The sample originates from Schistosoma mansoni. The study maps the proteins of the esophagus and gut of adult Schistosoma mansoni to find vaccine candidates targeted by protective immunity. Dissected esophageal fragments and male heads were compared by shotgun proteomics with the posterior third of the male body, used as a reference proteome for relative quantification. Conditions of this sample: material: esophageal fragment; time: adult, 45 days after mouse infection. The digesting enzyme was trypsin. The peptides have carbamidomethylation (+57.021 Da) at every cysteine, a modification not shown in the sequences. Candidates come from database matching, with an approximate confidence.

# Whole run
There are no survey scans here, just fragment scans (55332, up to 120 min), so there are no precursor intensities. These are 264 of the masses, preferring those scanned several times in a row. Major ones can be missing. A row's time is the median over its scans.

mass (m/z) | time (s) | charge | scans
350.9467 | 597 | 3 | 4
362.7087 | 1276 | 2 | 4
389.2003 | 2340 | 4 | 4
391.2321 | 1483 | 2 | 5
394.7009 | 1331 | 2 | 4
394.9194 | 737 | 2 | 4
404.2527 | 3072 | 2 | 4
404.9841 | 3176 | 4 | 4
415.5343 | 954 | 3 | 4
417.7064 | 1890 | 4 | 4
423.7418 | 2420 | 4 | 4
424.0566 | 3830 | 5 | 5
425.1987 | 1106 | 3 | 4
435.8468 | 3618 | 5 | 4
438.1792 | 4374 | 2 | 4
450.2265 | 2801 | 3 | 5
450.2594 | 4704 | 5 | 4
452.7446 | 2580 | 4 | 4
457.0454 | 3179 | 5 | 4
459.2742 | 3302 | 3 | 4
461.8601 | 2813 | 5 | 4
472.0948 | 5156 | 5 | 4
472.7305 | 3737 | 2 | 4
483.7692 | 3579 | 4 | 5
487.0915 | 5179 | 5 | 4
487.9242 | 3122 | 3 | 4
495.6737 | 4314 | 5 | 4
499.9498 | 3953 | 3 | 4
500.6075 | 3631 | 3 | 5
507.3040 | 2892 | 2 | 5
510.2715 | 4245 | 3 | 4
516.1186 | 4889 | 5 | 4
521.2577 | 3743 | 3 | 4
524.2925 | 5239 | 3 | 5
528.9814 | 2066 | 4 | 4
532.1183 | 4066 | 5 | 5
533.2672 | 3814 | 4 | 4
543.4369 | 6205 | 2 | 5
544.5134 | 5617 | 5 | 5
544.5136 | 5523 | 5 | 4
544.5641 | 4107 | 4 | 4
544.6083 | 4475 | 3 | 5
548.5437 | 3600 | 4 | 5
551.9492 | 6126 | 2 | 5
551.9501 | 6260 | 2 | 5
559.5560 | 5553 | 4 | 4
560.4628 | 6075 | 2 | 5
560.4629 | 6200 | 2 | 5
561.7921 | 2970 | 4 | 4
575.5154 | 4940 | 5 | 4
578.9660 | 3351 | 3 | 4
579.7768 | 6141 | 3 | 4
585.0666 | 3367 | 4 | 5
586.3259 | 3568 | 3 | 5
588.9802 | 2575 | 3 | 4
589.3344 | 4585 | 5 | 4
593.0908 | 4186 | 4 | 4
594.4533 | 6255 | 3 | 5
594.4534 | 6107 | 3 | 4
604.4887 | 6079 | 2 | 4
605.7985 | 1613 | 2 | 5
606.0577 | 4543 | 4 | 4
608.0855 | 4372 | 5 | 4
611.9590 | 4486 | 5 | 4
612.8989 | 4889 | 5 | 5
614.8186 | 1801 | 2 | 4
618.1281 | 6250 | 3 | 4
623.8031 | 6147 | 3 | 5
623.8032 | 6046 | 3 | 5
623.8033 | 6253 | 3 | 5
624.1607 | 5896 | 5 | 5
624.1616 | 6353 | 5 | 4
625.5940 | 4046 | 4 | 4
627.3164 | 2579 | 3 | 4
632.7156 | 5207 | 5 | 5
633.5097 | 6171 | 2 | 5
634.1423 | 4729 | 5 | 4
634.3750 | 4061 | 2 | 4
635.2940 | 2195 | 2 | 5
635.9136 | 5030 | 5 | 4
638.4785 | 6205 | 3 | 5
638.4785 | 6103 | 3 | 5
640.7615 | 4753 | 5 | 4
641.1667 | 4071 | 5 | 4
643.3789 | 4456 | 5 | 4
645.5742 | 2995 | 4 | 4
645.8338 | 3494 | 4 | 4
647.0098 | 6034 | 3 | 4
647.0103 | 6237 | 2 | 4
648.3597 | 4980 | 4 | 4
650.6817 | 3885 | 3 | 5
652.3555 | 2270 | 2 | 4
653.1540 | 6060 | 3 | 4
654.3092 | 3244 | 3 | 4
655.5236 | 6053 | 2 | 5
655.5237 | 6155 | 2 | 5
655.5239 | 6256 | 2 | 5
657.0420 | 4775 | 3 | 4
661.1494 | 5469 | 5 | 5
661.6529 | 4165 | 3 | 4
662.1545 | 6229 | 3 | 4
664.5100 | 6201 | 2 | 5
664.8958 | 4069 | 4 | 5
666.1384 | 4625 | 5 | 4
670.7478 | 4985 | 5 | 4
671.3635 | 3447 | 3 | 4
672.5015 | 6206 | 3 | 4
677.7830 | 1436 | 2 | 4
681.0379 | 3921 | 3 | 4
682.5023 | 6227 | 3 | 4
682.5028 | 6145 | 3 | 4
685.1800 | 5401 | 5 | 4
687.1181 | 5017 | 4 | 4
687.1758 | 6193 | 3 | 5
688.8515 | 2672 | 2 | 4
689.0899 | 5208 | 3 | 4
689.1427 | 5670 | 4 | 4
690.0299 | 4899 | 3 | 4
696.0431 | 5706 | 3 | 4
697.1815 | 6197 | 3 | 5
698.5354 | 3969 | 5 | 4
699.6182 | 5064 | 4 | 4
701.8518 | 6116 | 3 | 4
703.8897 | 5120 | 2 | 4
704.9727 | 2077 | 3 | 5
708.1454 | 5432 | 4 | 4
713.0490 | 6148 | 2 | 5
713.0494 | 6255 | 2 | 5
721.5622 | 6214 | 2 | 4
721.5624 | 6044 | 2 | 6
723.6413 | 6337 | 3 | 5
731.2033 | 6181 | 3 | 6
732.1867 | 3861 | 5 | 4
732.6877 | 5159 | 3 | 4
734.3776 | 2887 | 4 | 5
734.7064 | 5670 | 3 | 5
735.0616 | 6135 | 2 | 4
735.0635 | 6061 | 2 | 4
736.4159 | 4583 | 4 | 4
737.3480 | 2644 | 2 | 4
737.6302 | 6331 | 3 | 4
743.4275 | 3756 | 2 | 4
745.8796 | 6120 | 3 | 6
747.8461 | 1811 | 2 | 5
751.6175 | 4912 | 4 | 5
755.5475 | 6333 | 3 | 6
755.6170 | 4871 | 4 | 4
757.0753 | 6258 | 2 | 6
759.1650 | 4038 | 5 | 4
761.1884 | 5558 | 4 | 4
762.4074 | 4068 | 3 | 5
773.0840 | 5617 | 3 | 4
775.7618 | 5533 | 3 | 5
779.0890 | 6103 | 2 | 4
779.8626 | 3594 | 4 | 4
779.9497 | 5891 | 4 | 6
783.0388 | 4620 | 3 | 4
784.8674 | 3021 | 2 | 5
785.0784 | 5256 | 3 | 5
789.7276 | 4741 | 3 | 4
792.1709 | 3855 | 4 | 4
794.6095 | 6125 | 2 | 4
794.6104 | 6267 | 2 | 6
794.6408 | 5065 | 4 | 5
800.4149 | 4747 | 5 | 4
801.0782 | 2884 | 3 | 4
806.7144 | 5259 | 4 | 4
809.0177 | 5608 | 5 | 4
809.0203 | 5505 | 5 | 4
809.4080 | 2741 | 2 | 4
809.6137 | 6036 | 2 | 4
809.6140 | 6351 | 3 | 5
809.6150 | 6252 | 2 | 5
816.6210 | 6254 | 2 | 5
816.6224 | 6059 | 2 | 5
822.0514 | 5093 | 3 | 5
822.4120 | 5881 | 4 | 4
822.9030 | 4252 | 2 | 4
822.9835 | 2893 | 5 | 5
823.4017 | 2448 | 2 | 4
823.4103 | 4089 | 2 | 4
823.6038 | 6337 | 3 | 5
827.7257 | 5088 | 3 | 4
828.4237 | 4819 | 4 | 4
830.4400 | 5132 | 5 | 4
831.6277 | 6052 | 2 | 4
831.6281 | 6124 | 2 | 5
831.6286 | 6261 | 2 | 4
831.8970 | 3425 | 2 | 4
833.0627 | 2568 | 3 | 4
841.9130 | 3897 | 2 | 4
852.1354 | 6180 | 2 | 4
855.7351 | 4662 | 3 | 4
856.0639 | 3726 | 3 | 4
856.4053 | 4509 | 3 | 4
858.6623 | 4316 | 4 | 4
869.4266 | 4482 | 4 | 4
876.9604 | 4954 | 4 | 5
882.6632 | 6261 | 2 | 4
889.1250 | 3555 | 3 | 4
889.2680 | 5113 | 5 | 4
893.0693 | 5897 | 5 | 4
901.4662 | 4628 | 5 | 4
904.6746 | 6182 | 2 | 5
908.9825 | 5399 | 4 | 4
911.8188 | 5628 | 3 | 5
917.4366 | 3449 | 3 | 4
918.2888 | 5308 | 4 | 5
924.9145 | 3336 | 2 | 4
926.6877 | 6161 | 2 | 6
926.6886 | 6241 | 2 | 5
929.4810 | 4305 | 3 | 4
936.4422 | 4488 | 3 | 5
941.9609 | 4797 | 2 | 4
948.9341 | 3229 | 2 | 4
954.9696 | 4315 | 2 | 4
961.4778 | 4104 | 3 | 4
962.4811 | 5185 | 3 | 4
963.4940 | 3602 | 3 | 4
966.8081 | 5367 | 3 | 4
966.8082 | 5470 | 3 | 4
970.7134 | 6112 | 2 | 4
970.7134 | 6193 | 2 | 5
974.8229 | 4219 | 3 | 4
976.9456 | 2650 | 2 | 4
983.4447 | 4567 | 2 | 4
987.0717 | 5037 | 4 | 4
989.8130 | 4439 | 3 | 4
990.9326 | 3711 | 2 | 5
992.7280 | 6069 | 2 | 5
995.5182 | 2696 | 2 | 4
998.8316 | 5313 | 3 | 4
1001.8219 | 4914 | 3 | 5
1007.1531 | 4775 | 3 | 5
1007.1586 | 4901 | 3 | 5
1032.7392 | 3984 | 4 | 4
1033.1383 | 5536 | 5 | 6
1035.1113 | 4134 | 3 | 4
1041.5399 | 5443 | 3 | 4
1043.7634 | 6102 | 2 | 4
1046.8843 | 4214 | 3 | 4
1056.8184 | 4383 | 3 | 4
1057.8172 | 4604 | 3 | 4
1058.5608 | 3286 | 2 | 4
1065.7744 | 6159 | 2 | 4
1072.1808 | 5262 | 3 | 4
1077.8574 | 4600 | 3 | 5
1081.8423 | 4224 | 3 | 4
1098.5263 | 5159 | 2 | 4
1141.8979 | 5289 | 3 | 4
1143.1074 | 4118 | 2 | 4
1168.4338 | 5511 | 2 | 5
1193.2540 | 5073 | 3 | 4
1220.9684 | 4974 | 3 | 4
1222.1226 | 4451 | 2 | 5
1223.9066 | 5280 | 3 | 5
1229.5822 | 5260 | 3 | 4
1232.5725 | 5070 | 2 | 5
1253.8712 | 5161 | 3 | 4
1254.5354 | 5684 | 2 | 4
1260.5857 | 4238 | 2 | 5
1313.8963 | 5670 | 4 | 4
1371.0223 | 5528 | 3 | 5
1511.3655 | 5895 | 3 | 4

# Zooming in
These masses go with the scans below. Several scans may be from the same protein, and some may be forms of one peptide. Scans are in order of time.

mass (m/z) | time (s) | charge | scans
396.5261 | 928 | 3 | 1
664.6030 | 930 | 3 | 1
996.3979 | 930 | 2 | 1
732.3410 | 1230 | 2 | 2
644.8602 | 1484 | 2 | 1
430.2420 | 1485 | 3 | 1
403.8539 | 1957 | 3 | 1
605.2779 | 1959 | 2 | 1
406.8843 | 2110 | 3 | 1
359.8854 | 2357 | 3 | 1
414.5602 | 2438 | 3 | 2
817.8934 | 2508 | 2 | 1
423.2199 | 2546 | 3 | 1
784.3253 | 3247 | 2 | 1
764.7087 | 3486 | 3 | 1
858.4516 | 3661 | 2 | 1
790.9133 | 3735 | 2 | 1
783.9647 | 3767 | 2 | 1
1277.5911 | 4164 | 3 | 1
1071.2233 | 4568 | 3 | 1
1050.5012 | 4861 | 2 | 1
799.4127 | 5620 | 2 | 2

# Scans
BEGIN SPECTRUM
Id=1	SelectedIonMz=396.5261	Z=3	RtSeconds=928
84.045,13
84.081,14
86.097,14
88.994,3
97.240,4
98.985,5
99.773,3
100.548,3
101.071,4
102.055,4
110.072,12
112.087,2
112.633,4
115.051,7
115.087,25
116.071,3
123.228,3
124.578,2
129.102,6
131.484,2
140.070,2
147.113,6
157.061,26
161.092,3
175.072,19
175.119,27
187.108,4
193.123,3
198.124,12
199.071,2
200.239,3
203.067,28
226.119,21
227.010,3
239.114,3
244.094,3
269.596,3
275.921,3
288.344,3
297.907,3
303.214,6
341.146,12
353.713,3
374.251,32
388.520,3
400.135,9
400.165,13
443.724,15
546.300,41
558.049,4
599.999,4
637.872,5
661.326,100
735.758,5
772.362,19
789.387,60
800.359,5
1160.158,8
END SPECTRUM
Fragment ions:
m/z 175.119: y1+ +R
m/z 303.214: y2+ +K
m/z 374.251: y3+ +A
m/z 546.300: y5+ +GD
m/z 661.326: y6+ +N(deam)
m/z 789.387: y7+ +Q
m/z 443.724: y8++ +P
m/z 203.067: b2+ +SD
m/z 772.362: y7-NH3+
m/z 175.072: a2+
m/z 198.124: PQ-CO internal
m/z 226.119: PQ internal
m/z 244.094: QN(deam) internal
m/z 341.146: PQN(deam) internal
m/z 84.045: immonium Q-NH3
m/z 84.081: immonium K-NH3
m/z 101.071: immonium Q
m/z 112.087: immonium R-NH3
Peptide call: SDVPQN(deam)GDAKR [99%]

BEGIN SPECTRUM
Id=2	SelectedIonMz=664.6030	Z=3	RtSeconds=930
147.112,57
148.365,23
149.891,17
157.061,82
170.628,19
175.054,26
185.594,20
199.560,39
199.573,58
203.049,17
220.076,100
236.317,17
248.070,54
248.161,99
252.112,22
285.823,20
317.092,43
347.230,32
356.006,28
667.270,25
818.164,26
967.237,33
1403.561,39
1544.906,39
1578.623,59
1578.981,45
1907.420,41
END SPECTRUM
Fragment ions:
m/z 147.112: y1+ +K
m/z 248.161: y2+ +T
m/z 347.230: y3+ +V
m/z 248.070: b2+ +CS
m/z 317.092: b3-H2O+
m/z 220.076: a2+
Peptide call: CSSEEENHEQENGDVTK [90%]

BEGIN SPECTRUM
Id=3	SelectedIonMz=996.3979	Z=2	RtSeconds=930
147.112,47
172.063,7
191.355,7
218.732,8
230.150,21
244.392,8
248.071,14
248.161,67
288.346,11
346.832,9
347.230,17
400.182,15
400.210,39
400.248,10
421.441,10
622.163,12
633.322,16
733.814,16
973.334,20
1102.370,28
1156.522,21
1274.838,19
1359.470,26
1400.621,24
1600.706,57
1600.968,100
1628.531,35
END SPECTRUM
The same neutral mass as scan 2, at another charge and at about the same time. Recurring here: scan 2's b2+, y1+, y2+ and y3+.
Fragment ions:
m/z 147.112: y1+ +K
m/z 248.161: y2+ +T
m/z 347.230: y3+ +V
m/z 633.322: y6+ +NGD
m/z 1156.522: y10+
m/z 248.071: b2+ +CS
m/z 973.334: b8+
m/z 1102.370: b9+ +E
m/z 1359.470: b11+ +QE
m/z 230.150: y2-H2O+
m/z 1628.531: b14-NH3+
Peptide call: CSSEEENHEQENGDVTK [99%]

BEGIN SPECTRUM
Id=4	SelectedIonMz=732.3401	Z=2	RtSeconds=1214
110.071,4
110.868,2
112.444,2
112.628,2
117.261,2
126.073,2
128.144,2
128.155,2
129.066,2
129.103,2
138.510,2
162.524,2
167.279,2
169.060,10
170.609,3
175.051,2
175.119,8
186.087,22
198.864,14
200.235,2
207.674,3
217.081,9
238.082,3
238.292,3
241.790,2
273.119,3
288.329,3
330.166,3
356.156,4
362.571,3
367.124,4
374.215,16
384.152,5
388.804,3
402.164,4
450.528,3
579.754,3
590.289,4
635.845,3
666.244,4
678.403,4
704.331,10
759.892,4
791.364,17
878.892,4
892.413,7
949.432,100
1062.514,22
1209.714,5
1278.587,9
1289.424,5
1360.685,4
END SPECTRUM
Fragment ions:
m/z 175.119: y1+ +R
m/z 374.215: y3+ +AQ
m/z 590.289: y5+ +TD
m/z 704.331: y6+ +N
m/z 791.364: y7+ +S
m/z 892.413: y8+ +T
m/z 949.432: y9+ +G
m/z 1062.514: y10+ +I
m/z 1278.587: y12+ +SE
m/z 186.087: b2+ +GQ
m/z 273.119: b3+ +S
m/z 402.164: b4+ +E
m/z 169.060: b2-NH3+
m/z 384.152: b4-H2O+
m/z 217.081: SE internal
m/z 330.166: SEI internal
Peptide call: GQSEIGTSNTDAQR [99%]

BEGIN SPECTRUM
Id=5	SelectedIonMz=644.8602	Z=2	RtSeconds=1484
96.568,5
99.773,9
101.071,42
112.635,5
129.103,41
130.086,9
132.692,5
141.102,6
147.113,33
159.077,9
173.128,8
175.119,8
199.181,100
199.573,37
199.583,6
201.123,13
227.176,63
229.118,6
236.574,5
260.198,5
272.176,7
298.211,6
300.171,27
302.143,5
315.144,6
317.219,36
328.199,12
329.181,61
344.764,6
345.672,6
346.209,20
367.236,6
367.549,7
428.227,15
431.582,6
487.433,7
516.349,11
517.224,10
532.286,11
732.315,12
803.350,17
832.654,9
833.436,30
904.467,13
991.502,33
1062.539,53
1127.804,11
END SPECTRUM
Fragment ions:
m/z 147.113: y1+ +K
m/z 260.198: y2+ +I
m/z 516.349: y4+ +KQ
m/z 833.436: y7+ +SDD
m/z 904.467: y8+ +A
m/z 991.502: y9+ +S
m/z 1062.539: y10+ +A
m/z 227.176: b2+ +LL
m/z 298.211: b3+ +A
m/z 129.103: y1-H2O+
m/z 130.086: y1-NH3+
m/z 367.236: b4-H2O+
m/z 199.181: a2+
m/z 159.077: AS internal
m/z 101.071: immonium Q
Peptide call: LLASASDDKQIK [99%]

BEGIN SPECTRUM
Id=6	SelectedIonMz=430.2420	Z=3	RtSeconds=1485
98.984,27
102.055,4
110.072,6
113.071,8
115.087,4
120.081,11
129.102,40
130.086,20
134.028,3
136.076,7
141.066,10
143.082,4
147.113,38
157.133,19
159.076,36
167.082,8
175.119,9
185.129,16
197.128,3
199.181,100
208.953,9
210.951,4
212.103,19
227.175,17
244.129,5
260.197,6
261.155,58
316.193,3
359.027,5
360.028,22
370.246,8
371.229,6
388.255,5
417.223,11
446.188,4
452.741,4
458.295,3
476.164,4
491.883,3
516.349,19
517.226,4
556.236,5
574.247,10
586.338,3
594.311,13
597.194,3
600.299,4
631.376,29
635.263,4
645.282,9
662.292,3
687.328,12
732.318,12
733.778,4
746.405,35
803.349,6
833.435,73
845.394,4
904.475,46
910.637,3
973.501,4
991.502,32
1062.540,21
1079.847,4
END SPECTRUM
The same neutral mass as scan 5, in a different charge state and at about the same time. Shared peaks include scan 5's b2+, y1+, y2+, y4+, y7+, y8+, y9+ and y10+.
Fragment ions:
m/z 147.113: y1+ +K
m/z 260.197: y2+ +I
m/z 388.255: y3+ +Q
m/z 516.349: y4+ +K
m/z 631.376: y5+ +D
m/z 316.193: y5++
m/z 746.405: y6+ +D
m/z 833.435: y7+ +S
m/z 417.223: y7++
m/z 904.475: y8+ +A
m/z 452.741: y8++
m/z 991.502: y9+ +S
m/z 1062.540: y10+ +A
m/z 227.175: b2+ +LL
m/z 129.102: y1-H2O+
m/z 130.086: y1-NH3+
m/z 370.246: y3-H2O+
m/z 371.229: y3-NH3+
m/z 973.501: y9-H2O+
m/z 199.181: a2+
m/z 141.066: AS-H2O internal
m/z 157.133: LA-CO internal
m/z 159.076: AS internal
m/z 185.129: LA internal
m/z 244.129: DK internal
m/z 446.188: SDDK internal
Peptide call: LLASASDDKQIK [99%]

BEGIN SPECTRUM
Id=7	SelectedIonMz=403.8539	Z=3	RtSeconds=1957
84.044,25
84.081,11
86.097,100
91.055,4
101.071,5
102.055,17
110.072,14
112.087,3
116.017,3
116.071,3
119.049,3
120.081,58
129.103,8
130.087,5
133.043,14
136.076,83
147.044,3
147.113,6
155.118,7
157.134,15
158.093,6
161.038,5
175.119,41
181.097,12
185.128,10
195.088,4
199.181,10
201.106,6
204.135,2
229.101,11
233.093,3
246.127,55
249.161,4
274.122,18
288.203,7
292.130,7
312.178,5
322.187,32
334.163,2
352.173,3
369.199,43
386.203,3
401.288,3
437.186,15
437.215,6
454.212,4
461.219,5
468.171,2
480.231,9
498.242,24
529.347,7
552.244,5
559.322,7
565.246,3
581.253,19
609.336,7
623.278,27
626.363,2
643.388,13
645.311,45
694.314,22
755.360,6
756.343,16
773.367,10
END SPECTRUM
Fragment ions:
m/z 175.119: y1+ +R
m/z 312.178: y2+ +H
m/z 369.199: y3+ +G
m/z 498.242: y4+ +E
m/z 645.311: y5+ +F
m/z 773.367: y6+ +Q
m/z 274.122: b2+ +CL
m/z 437.186: b3+ +Y
m/z 565.246: b4+ +Q
m/z 158.093: y1-NH3+
m/z 352.173: y3-NH3+
m/z 480.231: y4-H2O+
m/z 755.360: y6-H2O+
m/z 756.343: y6-NH3+
m/z 133.043: a1+
m/z 246.127: a2+
m/z 195.088: GH internal
m/z 292.130: YQ internal
m/z 84.044: immonium E-H2O
m/z 86.097: immonium L/I
m/z 101.071: immonium Q
m/z 102.055: immonium E
m/z 110.072: immonium H
m/z 112.087: immonium R-NH3
m/z 120.081: immonium F
m/z 136.076: immonium Y
Peptide call: CLYQFEGHR [99%]
Looks chimeric with: LAADDFR [z=2] - b2+ 185.128, y2+ 322.187, y3+ 437.215, y4+ 552.244, y5+ 623.278, y6+ 694.314

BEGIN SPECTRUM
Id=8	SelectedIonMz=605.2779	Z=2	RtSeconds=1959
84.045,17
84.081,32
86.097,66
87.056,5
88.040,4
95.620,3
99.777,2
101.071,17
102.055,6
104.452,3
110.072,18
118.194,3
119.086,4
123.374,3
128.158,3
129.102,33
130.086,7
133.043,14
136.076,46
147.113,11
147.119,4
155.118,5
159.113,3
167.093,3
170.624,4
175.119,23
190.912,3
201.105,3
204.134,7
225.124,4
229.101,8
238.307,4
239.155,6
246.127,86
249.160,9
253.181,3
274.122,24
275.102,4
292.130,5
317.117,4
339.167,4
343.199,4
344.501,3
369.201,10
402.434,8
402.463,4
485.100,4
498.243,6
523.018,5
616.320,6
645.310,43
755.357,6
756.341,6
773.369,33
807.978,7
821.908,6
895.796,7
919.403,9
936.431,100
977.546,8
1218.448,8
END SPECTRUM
Same neutral mass as scan 7, at another charge and at about the same time. Recurring here: that scan's b2+, y1+, y3+, y4+, y5+ and y6+.
Fragment ions:
m/z 175.119: y1+ +R
m/z 369.201: y3+ +GH
m/z 498.243: y4+ +E
m/z 645.310: y5+ +F
m/z 773.369: y6+ +Q
m/z 936.431: y7+ +Y
m/z 274.122: b2+ +CL
m/z 755.357: y6-H2O+
m/z 756.341: y6-NH3+
m/z 919.403: y7-NH3+
m/z 133.043: a1+
m/z 246.127: a2+
m/z 292.130: YQ internal
m/z 84.045: immonium E-H2O
m/z 86.097: immonium L/I
m/z 101.071: immonium Q
m/z 102.055: immonium E
m/z 110.072: immonium H
m/z 136.076: immonium Y
Peptide call: CLYQFEGHR [99%]

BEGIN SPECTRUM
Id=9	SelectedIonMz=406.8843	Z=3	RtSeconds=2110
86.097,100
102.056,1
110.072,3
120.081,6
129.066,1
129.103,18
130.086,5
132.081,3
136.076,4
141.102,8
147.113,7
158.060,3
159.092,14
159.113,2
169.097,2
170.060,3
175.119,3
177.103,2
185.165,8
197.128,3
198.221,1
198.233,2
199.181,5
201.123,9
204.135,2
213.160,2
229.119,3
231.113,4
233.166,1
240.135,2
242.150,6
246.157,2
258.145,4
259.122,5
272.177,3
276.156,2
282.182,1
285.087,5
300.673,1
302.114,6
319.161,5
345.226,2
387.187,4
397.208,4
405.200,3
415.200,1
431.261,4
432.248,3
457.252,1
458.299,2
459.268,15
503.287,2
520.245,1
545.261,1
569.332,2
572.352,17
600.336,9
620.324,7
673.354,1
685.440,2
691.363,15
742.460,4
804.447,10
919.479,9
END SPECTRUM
Fragment ions:
m/z 147.113: y1+ +K
m/z 276.156: y2+ +E
m/z 405.200: y3+ +E
m/z 620.324: y5+ +SK
m/z 691.363: y6+ +A
m/z 804.447: y7+ +L
m/z 919.479: y8+ +D
m/z 415.200: b3+ +IWD
m/z 129.103: y1-H2O+
m/z 130.086: y1-NH3+
m/z 258.145: y2-H2O+
m/z 387.187: y3-H2O+
m/z 673.354: y6-H2O+
m/z 272.177: a2+
m/z 201.123: DL-CO internal
m/z 229.119: DL internal
m/z 302.114: WD internal
m/z 86.097: immonium L/I
m/z 102.056: immonium E
m/z 159.092: immonium W
Peptide call: IWDLASKEEK [99%]
Looks chimeric with: AGLINVAR [z=2] - b2+ 129.066, y1+ 175.119, b3+ 242.150, y2+ 246.157, y3+ 345.226, y4+ 459.268, y5+ 572.352, y6+ 685.440, y7+ 742.460

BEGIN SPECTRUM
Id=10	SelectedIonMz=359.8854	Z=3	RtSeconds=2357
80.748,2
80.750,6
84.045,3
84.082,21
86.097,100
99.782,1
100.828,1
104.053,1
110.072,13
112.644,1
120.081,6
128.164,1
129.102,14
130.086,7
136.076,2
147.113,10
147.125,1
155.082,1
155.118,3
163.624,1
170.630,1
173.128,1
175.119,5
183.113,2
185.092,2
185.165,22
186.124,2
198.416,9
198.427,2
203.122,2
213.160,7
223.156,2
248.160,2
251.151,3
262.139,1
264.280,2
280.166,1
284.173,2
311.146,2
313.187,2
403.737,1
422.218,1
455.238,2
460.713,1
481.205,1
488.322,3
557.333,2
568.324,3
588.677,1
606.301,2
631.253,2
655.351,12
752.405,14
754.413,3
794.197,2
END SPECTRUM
Fragment ions:
m/z 147.113: y1+ +K
m/z 284.173: y2+ +H
m/z 455.238: y4+ +NG
m/z 568.324: y5+ +L
m/z 655.351: y6+ +S
m/z 752.405: y7+ +P
m/z 213.160: b2+ +LV
m/z 129.102: y1-H2O+
m/z 130.086: y1-NH3+
m/z 185.165: a2+
m/z 185.092: PS internal
m/z 422.218: LNGH internal
m/z 606.301: PSLNGH internal
m/z 84.082: immonium K-NH3
m/z 86.097: immonium L/I
m/z 110.072: immonium H
Peptide call: LVIPSLNGHK [99%]

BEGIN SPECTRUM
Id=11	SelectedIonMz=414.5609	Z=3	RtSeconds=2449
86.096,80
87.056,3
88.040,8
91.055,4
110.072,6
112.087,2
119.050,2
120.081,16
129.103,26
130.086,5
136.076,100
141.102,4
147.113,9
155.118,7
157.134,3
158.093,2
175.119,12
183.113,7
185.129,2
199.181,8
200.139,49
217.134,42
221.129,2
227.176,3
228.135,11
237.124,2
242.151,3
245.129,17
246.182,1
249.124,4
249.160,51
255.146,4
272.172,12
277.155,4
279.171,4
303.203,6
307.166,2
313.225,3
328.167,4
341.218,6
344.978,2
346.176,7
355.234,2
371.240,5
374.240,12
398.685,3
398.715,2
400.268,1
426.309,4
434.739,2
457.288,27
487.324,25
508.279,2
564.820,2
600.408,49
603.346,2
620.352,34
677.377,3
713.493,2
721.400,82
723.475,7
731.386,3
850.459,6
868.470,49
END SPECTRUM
Fragment ions:
m/z 175.119: y1+ +R
m/z 272.172: y2+ +P
m/z 400.268: y3+ +K
m/z 457.288: y4+ +G
m/z 620.352: y5+ +Y
m/z 721.400: y6+ +T
m/z 868.470: y7+ +F
m/z 434.739: y7++
m/z 277.155: b2+ +YL
m/z 158.093: y1-NH3+
m/z 255.146: y2-NH3+
m/z 850.459: y7-H2O+
m/z 249.160: a2+
m/z 217.134: PF-CO internal
m/z 221.129: FT-CO internal
m/z 245.129: PF internal
m/z 249.124: FT internal
m/z 328.167: PFT-H2O internal
m/z 346.176: PFT internal
m/z 86.096: immonium L/I
m/z 112.087: immonium R-NH3
m/z 120.081: immonium F
m/z 136.076: immonium Y
Peptide call: YLPFTYGKPR [99%]

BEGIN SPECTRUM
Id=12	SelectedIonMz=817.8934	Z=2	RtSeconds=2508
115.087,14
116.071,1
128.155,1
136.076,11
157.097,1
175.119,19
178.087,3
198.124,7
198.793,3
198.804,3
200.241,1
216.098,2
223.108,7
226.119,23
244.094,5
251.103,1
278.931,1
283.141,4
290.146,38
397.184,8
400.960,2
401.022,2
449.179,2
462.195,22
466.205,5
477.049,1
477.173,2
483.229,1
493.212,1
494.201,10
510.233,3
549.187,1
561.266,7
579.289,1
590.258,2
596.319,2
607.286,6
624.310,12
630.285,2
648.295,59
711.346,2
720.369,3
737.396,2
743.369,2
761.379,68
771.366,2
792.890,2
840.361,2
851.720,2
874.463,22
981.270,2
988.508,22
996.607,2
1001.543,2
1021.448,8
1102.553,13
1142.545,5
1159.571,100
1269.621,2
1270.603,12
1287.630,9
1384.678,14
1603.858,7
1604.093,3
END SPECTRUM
Fragment ions:
m/z 175.119: y1+ +R
m/z 290.146: y2+ +D
m/z 462.195: y4+ +GD
m/z 561.266: y5+ +V
m/z 648.295: y6+ +S
m/z 761.379: y7+ +I
m/z 874.463: y8+ +I
m/z 988.508: y9+ +N
m/z 1102.553: y10+ +N
m/z 1159.571: y11+ +G
m/z 1287.630: y12+ +Q
m/z 1384.678: y13+ +P
m/z 251.103: b2+ +YS
m/z 630.285: y6-H2O+
m/z 743.369: y7-H2O+
m/z 1142.545: y11-NH3+
m/z 1269.621: y12-H2O+
m/z 1270.603: y12-NH3+
m/z 223.108: a2+
m/z 157.097: VG internal
m/z 198.124: PQ-CO internal
m/z 226.119: PQ internal
m/z 283.141: PQG internal
m/z 397.184: PQGN internal
m/z 624.310: PQGNNI internal
m/z 136.076: immonium Y
Peptide call: YSPQGNNIISVGDDR [99%]

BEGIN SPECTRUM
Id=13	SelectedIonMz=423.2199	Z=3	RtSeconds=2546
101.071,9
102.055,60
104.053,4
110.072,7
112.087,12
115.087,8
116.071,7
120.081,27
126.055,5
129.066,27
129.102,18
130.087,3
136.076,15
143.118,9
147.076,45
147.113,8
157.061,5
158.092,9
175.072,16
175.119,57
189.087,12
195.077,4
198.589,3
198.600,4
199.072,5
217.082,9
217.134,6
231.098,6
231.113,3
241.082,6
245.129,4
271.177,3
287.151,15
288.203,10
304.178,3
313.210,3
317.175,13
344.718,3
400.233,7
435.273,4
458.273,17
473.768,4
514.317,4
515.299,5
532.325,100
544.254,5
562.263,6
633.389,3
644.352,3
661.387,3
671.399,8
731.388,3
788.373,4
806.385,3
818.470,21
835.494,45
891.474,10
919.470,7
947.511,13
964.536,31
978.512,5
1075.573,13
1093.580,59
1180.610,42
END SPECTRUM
Fragment ions:
m/z 175.119: y1+ +R
m/z 288.203: y2+ +L
m/z 435.273: y3+ +F
m/z 532.325: y4+ +P
m/z 344.718: y5++ +R
m/z 835.494: y6+ +F
m/z 964.536: y7+ +E
m/z 1093.580: y8+ +E
m/z 1180.610: y9+ +S
m/z 175.072: b2+ +SS
m/z 158.092: y1-NH3+
m/z 271.177: y2-NH3+
m/z 514.317: y4-H2O+
m/z 515.299: y4-NH3+
m/z 671.399: y5-NH3+
m/z 818.470: y6-NH3+
m/z 947.511: y7-NH3+
m/z 473.768: y7-H2O++
m/z 1075.573: y8-H2O+
m/z 157.061: b2-H2O+
m/z 147.076: a2+
m/z 189.087: SE-CO internal
m/z 199.072: SE-H2O internal
m/z 217.082: SE internal
m/z 217.134: PF-CO internal
m/z 245.129: PF internal
m/z 304.178: FR internal
m/z 562.263: EEFR internal
m/z 102.055: immonium E
m/z 112.087: immonium R-NH3
m/z 120.081: immonium F
Peptide call: SSEEFRPFLR [99%]

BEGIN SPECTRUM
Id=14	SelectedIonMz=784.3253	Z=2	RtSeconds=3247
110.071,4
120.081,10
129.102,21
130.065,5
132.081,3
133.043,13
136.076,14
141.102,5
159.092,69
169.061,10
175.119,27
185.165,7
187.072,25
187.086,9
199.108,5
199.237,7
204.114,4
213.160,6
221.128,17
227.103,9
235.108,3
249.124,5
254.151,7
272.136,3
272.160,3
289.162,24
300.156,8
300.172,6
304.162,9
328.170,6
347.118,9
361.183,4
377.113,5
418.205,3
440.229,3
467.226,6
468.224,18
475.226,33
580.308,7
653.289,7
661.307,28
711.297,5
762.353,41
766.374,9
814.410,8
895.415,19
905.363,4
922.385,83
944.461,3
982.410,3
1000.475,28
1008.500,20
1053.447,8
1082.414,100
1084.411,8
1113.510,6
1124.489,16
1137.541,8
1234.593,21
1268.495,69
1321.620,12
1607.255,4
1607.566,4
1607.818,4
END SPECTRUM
Fragment ions:
m/z 175.119: y1+ +R
m/z 289.162: y2+ +N
m/z 418.205: y3+ +E
m/z 475.226: y4+ +G
m/z 661.307: y5+ +W
m/z 762.353: y6+ +T
m/z 922.385: y7+ +C
m/z 1082.414: y8+ +C
m/z 1268.495: y9+ +W
m/z 187.072: b2+ +EG
m/z 300.156: b3+ +I
m/z 272.136: y2-NH3+
m/z 905.363: y7-NH3+
m/z 711.297: y11-NH3++
m/z 169.061: b2-H2O+
m/z 468.224: b4-H2O+
m/z 272.160: a3+
m/z 300.172: IW internal
m/z 347.118: WC internal
m/z 133.043: immonium C(cam)
m/z 159.092: immonium W
Peptide call: EGIWCCTWGENR [99%]

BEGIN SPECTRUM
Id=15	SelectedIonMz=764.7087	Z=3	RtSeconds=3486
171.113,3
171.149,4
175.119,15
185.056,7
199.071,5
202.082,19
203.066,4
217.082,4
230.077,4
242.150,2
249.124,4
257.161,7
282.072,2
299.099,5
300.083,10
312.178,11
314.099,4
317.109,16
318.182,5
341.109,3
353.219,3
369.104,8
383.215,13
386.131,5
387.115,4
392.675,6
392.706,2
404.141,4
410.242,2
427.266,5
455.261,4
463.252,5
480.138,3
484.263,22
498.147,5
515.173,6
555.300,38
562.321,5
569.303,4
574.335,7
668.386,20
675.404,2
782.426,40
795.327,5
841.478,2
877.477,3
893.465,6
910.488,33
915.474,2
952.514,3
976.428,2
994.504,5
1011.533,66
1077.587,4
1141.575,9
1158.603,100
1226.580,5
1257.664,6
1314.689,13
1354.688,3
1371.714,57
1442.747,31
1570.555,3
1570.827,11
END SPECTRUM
Fragment ions:
m/z 175.119: y1+ +R
m/z 312.178: y2+ +H
m/z 383.215: y3+ +A
m/z 484.263: y4+ +T
m/z 555.300: y5+ +A
m/z 668.386: y6+ +L
m/z 782.426: y7+ +N
m/z 910.488: y8+ +Q
m/z 1011.533: y9+ +T
m/z 1158.603: y10+ +F
m/z 1257.664: y11+ +V
m/z 1314.689: y12+ +G
m/z 1371.714: y13+ +G
m/z 1442.747: y14+ +A
m/z 202.082: b2+ +SN
m/z 317.109: b3+ +D
m/z 404.141: b4+ +S
m/z 893.465: y8-NH3+
m/z 994.504: y9-NH3+
m/z 1141.575: y10-NH3+
m/z 1354.688: y13-NH3+
m/z 185.056: b2-NH3+
m/z 299.099: b3-H2O+
m/z 300.083: b3-NH3+
m/z 386.131: b4-H2O+
m/z 387.115: b4-NH3+
m/z 515.173: b5-H2O+
m/z 171.113: GL internal
m/z 199.071: SE-H2O internal
m/z 203.066: DS internal
m/z 217.082: SE internal
m/z 230.077: ND internal
m/z 242.150: GLA internal
m/z 249.124: FT internal
m/z 318.182: FGL internal
Peptide call: SNDSEFGLAGGVFTQNLATAHR [99%]

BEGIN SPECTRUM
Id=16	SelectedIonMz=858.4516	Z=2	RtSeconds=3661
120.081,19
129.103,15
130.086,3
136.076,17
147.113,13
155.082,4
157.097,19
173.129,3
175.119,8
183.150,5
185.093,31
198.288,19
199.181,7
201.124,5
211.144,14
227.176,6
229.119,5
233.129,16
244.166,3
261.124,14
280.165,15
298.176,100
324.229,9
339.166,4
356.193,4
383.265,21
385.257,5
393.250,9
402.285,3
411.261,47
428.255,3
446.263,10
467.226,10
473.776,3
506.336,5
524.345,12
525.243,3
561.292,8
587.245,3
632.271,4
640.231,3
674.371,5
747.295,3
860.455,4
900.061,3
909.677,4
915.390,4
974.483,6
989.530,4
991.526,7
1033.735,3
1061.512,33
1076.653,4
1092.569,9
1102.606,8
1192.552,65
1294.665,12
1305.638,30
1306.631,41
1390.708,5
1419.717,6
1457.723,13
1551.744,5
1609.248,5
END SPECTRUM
Fragment ions:
m/z 147.113: y1+ +K
m/z 446.263: y4+ +EAV
m/z 561.292: y5+ +D
m/z 674.371: y6+ +L
m/z 974.483: y9+ +DAN
m/z 1061.512: y10+ +S
m/z 1192.552: y11+ +M
m/z 1305.638: y12+ +I
m/z 185.093: b2+ +SP
m/z 298.176: b3+ +L
m/z 411.261: b4+ +I
m/z 524.345: b5+ +I
m/z 129.103: y1-H2O+
m/z 130.086: y1-NH3+
m/z 428.255: y4-H2O+
m/z 280.165: b3-H2O+
m/z 393.250: b4-H2O+
m/z 506.336: b5-H2O+
m/z 157.097: a2+
m/z 383.265: a4+
m/z 183.150: PL-CO internal
m/z 199.181: LI-CO internal
m/z 201.124: LD-CO internal
m/z 211.144: PL internal
m/z 227.176: LI internal
m/z 229.119: LD internal
m/z 324.229: PLI internal
m/z 1306.631: y12+ M+1
Peptide call: SPLIIMSDANLDEAVK [99%]

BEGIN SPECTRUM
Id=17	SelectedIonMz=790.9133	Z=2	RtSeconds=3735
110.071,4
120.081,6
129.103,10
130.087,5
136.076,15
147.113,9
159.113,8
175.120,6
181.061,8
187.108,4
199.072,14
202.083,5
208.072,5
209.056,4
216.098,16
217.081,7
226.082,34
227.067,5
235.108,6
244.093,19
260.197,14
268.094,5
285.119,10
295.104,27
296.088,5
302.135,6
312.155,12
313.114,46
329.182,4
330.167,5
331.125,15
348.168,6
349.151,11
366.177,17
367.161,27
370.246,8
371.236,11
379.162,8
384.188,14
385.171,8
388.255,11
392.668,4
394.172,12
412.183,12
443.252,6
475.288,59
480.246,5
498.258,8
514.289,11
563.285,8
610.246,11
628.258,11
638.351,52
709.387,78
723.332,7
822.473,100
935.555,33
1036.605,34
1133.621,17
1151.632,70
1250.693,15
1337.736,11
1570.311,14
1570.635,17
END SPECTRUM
Fragment ions:
m/z 147.113: y1+ +K
m/z 260.197: y2+ +L
m/z 388.255: y3+ +Q
m/z 475.288: y4+ +S
m/z 638.351: y5+ +Y
m/z 709.387: y6+ +A
m/z 822.473: y7+ +L
m/z 935.555: y8+ +L
m/z 1036.605: y9+ +T
m/z 1151.632: y10+ +D
m/z 1250.693: y11+ +V
m/z 1337.736: y12+ +S
m/z 244.093: b2+ +EN
m/z 331.125: b3+ +S
m/z 129.103: y1-H2O+
m/z 130.087: y1-NH3+
m/z 370.246: y3-H2O+
m/z 1133.621: y10-H2O+
m/z 226.082: b2-H2O+
m/z 227.067: b2-NH3+
m/z 313.114: b3-H2O+
m/z 412.183: b4-H2O+
m/z 628.258: b6-H2O+
m/z 216.098: a2+
m/z 159.113: SV-CO internal
m/z 187.108: SV internal
m/z 199.072: DT-H2O internal
m/z 202.083: NS internal
m/z 217.081: DT internal
m/z 235.108: AY internal
m/z 302.135: SVD internal
m/z 312.155: DTL-H2O internal
m/z 329.182: SQL internal
m/z 330.167: DTL internal
m/z 379.162: YSQ internal
m/z 443.252: DTLL internal
m/z 136.076: immonium Y
Peptide call: ENSVDTLLAYSQLK [99%]

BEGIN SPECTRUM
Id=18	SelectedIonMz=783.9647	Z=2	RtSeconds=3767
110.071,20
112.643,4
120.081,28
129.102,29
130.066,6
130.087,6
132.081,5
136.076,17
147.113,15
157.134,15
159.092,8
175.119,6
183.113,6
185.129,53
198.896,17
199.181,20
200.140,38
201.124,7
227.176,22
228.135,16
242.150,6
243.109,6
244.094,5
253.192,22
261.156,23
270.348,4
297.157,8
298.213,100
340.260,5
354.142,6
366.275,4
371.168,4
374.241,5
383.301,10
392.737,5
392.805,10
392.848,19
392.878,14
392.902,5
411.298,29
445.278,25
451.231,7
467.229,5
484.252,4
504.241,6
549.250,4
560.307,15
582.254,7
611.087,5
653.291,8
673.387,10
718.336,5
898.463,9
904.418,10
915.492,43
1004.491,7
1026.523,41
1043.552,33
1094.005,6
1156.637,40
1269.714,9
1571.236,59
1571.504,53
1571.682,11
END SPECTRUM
Fragment ions:
m/z 147.113: y1+ +K
m/z 261.156: y2+ +N
m/z 374.241: y3+ +I
m/z 445.278: y4+ +A
m/z 560.307: y5+ +D
m/z 673.387: y6+ +L
m/z 915.492: y8+ +NQ
m/z 1043.552: y9+ +Q
m/z 1156.637: y10+ +I
m/z 1269.714: y11+ +L
m/z 185.129: b2+ +LA
m/z 298.213: b3+ +L
m/z 411.298: b4+ +L
m/z 129.102: y1-H2O+
m/z 130.087: y1-NH3+
m/z 898.463: y8-NH3+
m/z 1026.523: y9-NH3+
m/z 157.134: a2+
m/z 383.301: a4+
m/z 199.181: LL-CO internal
m/z 200.140: IN-CO internal
m/z 227.176: LL internal
m/z 228.135: IN internal
m/z 242.150: IQ internal
m/z 243.109: QN internal
m/z 340.260: LLI internal
m/z 371.168: QNQ internal
m/z 484.252: IQNQ internal
Peptide call: LALLIQNQLDAINK [99%]

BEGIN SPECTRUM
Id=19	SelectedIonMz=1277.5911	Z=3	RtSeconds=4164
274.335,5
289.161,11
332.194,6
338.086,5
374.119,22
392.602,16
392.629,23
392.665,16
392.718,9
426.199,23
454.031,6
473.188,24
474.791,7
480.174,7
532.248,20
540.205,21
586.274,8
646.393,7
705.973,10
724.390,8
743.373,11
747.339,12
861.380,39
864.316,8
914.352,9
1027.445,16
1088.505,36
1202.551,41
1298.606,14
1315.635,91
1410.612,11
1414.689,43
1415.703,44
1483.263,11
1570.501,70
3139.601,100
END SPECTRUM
Fragment ions:
m/z 289.161: y2+ +NR
m/z 532.248: y4+ +NE
m/z 747.339: y6+ +SQ
m/z 861.380: y7+ +N
m/z 1088.505: y9+ +NL
m/z 1202.551: y10+ +N
m/z 1315.635: y11+ +L
m/z 1414.689: y12+ +V
m/z 540.205: b5+
m/z 1027.445: b9+
m/z 1298.606: y11-NH3+
m/z 480.174: YSND internal
m/z 1415.703: y12+ M+1
Peptide call: HSADEPYNLSFFNYSNDTSNIVLNNLNSQNENR [90%]

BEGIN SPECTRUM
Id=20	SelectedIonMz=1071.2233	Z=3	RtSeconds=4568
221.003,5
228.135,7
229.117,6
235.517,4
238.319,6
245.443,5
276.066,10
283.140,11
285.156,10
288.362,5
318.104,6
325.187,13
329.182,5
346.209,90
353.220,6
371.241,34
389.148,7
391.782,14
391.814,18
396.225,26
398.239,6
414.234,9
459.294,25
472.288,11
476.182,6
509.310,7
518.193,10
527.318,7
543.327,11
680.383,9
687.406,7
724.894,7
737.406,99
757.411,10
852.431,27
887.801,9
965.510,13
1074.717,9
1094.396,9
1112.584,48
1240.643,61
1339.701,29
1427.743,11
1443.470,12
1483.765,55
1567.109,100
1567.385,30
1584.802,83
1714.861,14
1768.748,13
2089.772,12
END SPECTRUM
Fragment ions:
m/z 371.241: y3+ +PVR
m/z 472.288: y4+ +T
m/z 543.327: y5+ +A
m/z 680.383: y6+ +H
m/z 737.406: y7+ +G
m/z 852.431: y8+ +D
m/z 965.510: y9+ +L
m/z 1112.584: y10+ +F
m/z 1240.643: y11+ +Q
m/z 1339.701: y12+ +V
m/z 1483.765: y14+ +GS
m/z 1584.802: y15+ +T
m/z 414.234: b5+
m/z 527.318: b6+ +I
m/z 228.135: y4-NH3++
m/z 396.225: b5-H2O+
m/z 509.310: b6-H2O+
m/z 229.117: DL internal
m/z 276.066: CD internal
m/z 285.156: ING internal
m/z 329.182: TIN internal
m/z 389.148: ICD internal
m/z 398.239: INGL internal
m/z 476.182: SICD internal
m/z 518.193: CDLE internal
Peptide call: LAAGTINGLVSICDLETGSVQFLDGHATPVR [90%]

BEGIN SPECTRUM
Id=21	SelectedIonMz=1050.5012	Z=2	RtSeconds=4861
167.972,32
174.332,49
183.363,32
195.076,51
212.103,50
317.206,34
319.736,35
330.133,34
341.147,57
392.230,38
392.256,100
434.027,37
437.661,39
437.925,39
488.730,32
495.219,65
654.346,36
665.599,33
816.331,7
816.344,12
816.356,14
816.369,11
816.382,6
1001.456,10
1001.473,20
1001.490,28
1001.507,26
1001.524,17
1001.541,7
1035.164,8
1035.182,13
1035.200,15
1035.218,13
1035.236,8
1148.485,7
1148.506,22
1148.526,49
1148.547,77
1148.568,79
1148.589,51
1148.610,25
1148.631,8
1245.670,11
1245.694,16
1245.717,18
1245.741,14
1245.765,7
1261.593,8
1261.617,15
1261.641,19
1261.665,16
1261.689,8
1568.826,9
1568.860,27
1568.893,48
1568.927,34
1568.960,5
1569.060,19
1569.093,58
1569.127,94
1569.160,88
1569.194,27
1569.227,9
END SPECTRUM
Fragment ions:
m/z 1001.490: y8+
m/z 1148.568: y9+ +F
m/z 1261.641: y10+ +L
Peptide call: (ac)-STNPGPNELFSTFYQEVK [60%]

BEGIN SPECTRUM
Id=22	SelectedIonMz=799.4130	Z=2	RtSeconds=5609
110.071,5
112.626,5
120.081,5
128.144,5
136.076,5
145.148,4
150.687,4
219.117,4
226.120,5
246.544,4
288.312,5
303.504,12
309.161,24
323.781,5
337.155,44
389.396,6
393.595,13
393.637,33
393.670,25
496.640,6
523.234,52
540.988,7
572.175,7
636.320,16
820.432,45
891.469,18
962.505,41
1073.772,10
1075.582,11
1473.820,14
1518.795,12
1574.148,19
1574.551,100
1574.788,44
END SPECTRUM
Fragment ions:
m/z 962.505: y9+
m/z 636.320: b5+
m/z 820.432: b7+ +LA
m/z 120.081: immonium F
Peptide call: FRANFLAGNVETMK [60%]

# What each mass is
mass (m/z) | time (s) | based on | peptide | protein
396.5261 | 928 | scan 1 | SDVPQN(deam)GDAKR | Ovule protein (G4V6T7)
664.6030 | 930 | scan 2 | CSSEEENHEQENGDVTK | Ovule protein (G4V6T7)
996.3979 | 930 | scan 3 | CSSEEENHEQENGDVTK | Ovule protein (G4V6T7)
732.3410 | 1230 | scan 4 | GQSEIGTSNTDAQR | Liprin-alpha-2 (A0A5K4FFH3)
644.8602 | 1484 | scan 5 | LLASASDDKQIK | WD repeat-containing protein SL1-17 (Q26544)
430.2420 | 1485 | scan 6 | LLASASDDKQIK | WD repeat-containing protein SL1-17 (Q26544)
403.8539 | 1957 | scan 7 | CLYQFEGHR | WD repeat-containing protein SL1-17 (Q26544)
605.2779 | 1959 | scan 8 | CLYQFEGHR | WD repeat-containing protein SL1-17 (Q26544)
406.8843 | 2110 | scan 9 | IWDLASKEEK | WD repeat-containing protein SL1-17 (Q26544)
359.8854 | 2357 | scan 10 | LVIPSLNGHK | WD repeat-containing protein SL1-17 (Q26544)
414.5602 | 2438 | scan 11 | YLPFTYGKPR | Protein RER1 (G4LUA8)
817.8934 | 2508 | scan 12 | YSPQGNNIISVGDDR | WD repeat-containing protein SL1-17 (Q26544)
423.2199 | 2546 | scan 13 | SSEEFRPFLR | Protein RER1 (G4LUA8)
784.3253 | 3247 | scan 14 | EGIWCCTWGENR | WD repeat-containing protein SL1-17 (Q26544)
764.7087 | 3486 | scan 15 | SNDSEFGLAGGVFTQNLATAHR | Aldedh domain-containing protein (G4VAZ9)
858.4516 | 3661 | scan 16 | SPLIIMSDANLDEAVK | Aldedh domain-containing protein (G4VAZ9)
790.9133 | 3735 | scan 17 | ENSVDTLLAYSQLK | Aldedh domain-containing protein (G4VAZ9)
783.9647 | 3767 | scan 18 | LALLIQNQLDAINK | Liprin-alpha-2 (A0A5K4FFH3)
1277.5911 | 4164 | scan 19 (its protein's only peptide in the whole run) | HSADEPYNLSFFNYSNDTSNIVLNNLNSQNENR | Putative ecsit (Evolutionarily conserved signaling intermediate in toll pathways) (G4VSP0) (rests on one peptide)
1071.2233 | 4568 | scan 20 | LAAGTINGLVSICDLETGSVQFLDGHATPVR | WD repeat-containing protein SL1-17 (Q26544)
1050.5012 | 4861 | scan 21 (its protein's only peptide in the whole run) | (ac)-STNPGPNELFSTFYQEVK (uncertain) | DNAj homolog subfamily C member, putative (G4M0T7), if the peptide is right (rests on one peptide)
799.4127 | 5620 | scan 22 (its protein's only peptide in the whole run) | FRANFLAGNVETMK (uncertain) | Exocyst complex component 5 (A0A3Q0KPF0), if the peptide is right (rests on one peptide)

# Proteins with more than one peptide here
- Scans 1, 2 and 3: 2 peptides of Ovule protein (G4V6T7). These scans cover residues 55-82 of its 291 residues.
- Scans 4 and 18: 2 peptides of Liprin-alpha-2 (A0A5K4FFH3). These scans cover residues 686-713 of its 2044 residues.
- Scans 5, 6, 7, 8, 9, 10, 12, 14 and 20: 7 peptides of WD repeat-containing protein SL1-17 (Q26544). These scans cover residues 14-25, 53-61, 160-190, 200-211, 220-229, 255-264 and 279-293 of its 301 residues.
- Scans 11 and 13: 2 peptides of Protein RER1 (G4LUA8). These scans cover residues 97-106 and 166-175 of its 183 residues.
- Scans 15, 16 and 17: 3 peptides of Aldedh domain-containing protein (G4VAZ9). These scans cover residues 276-291, 429-450 and 485-498 of its 513 residues.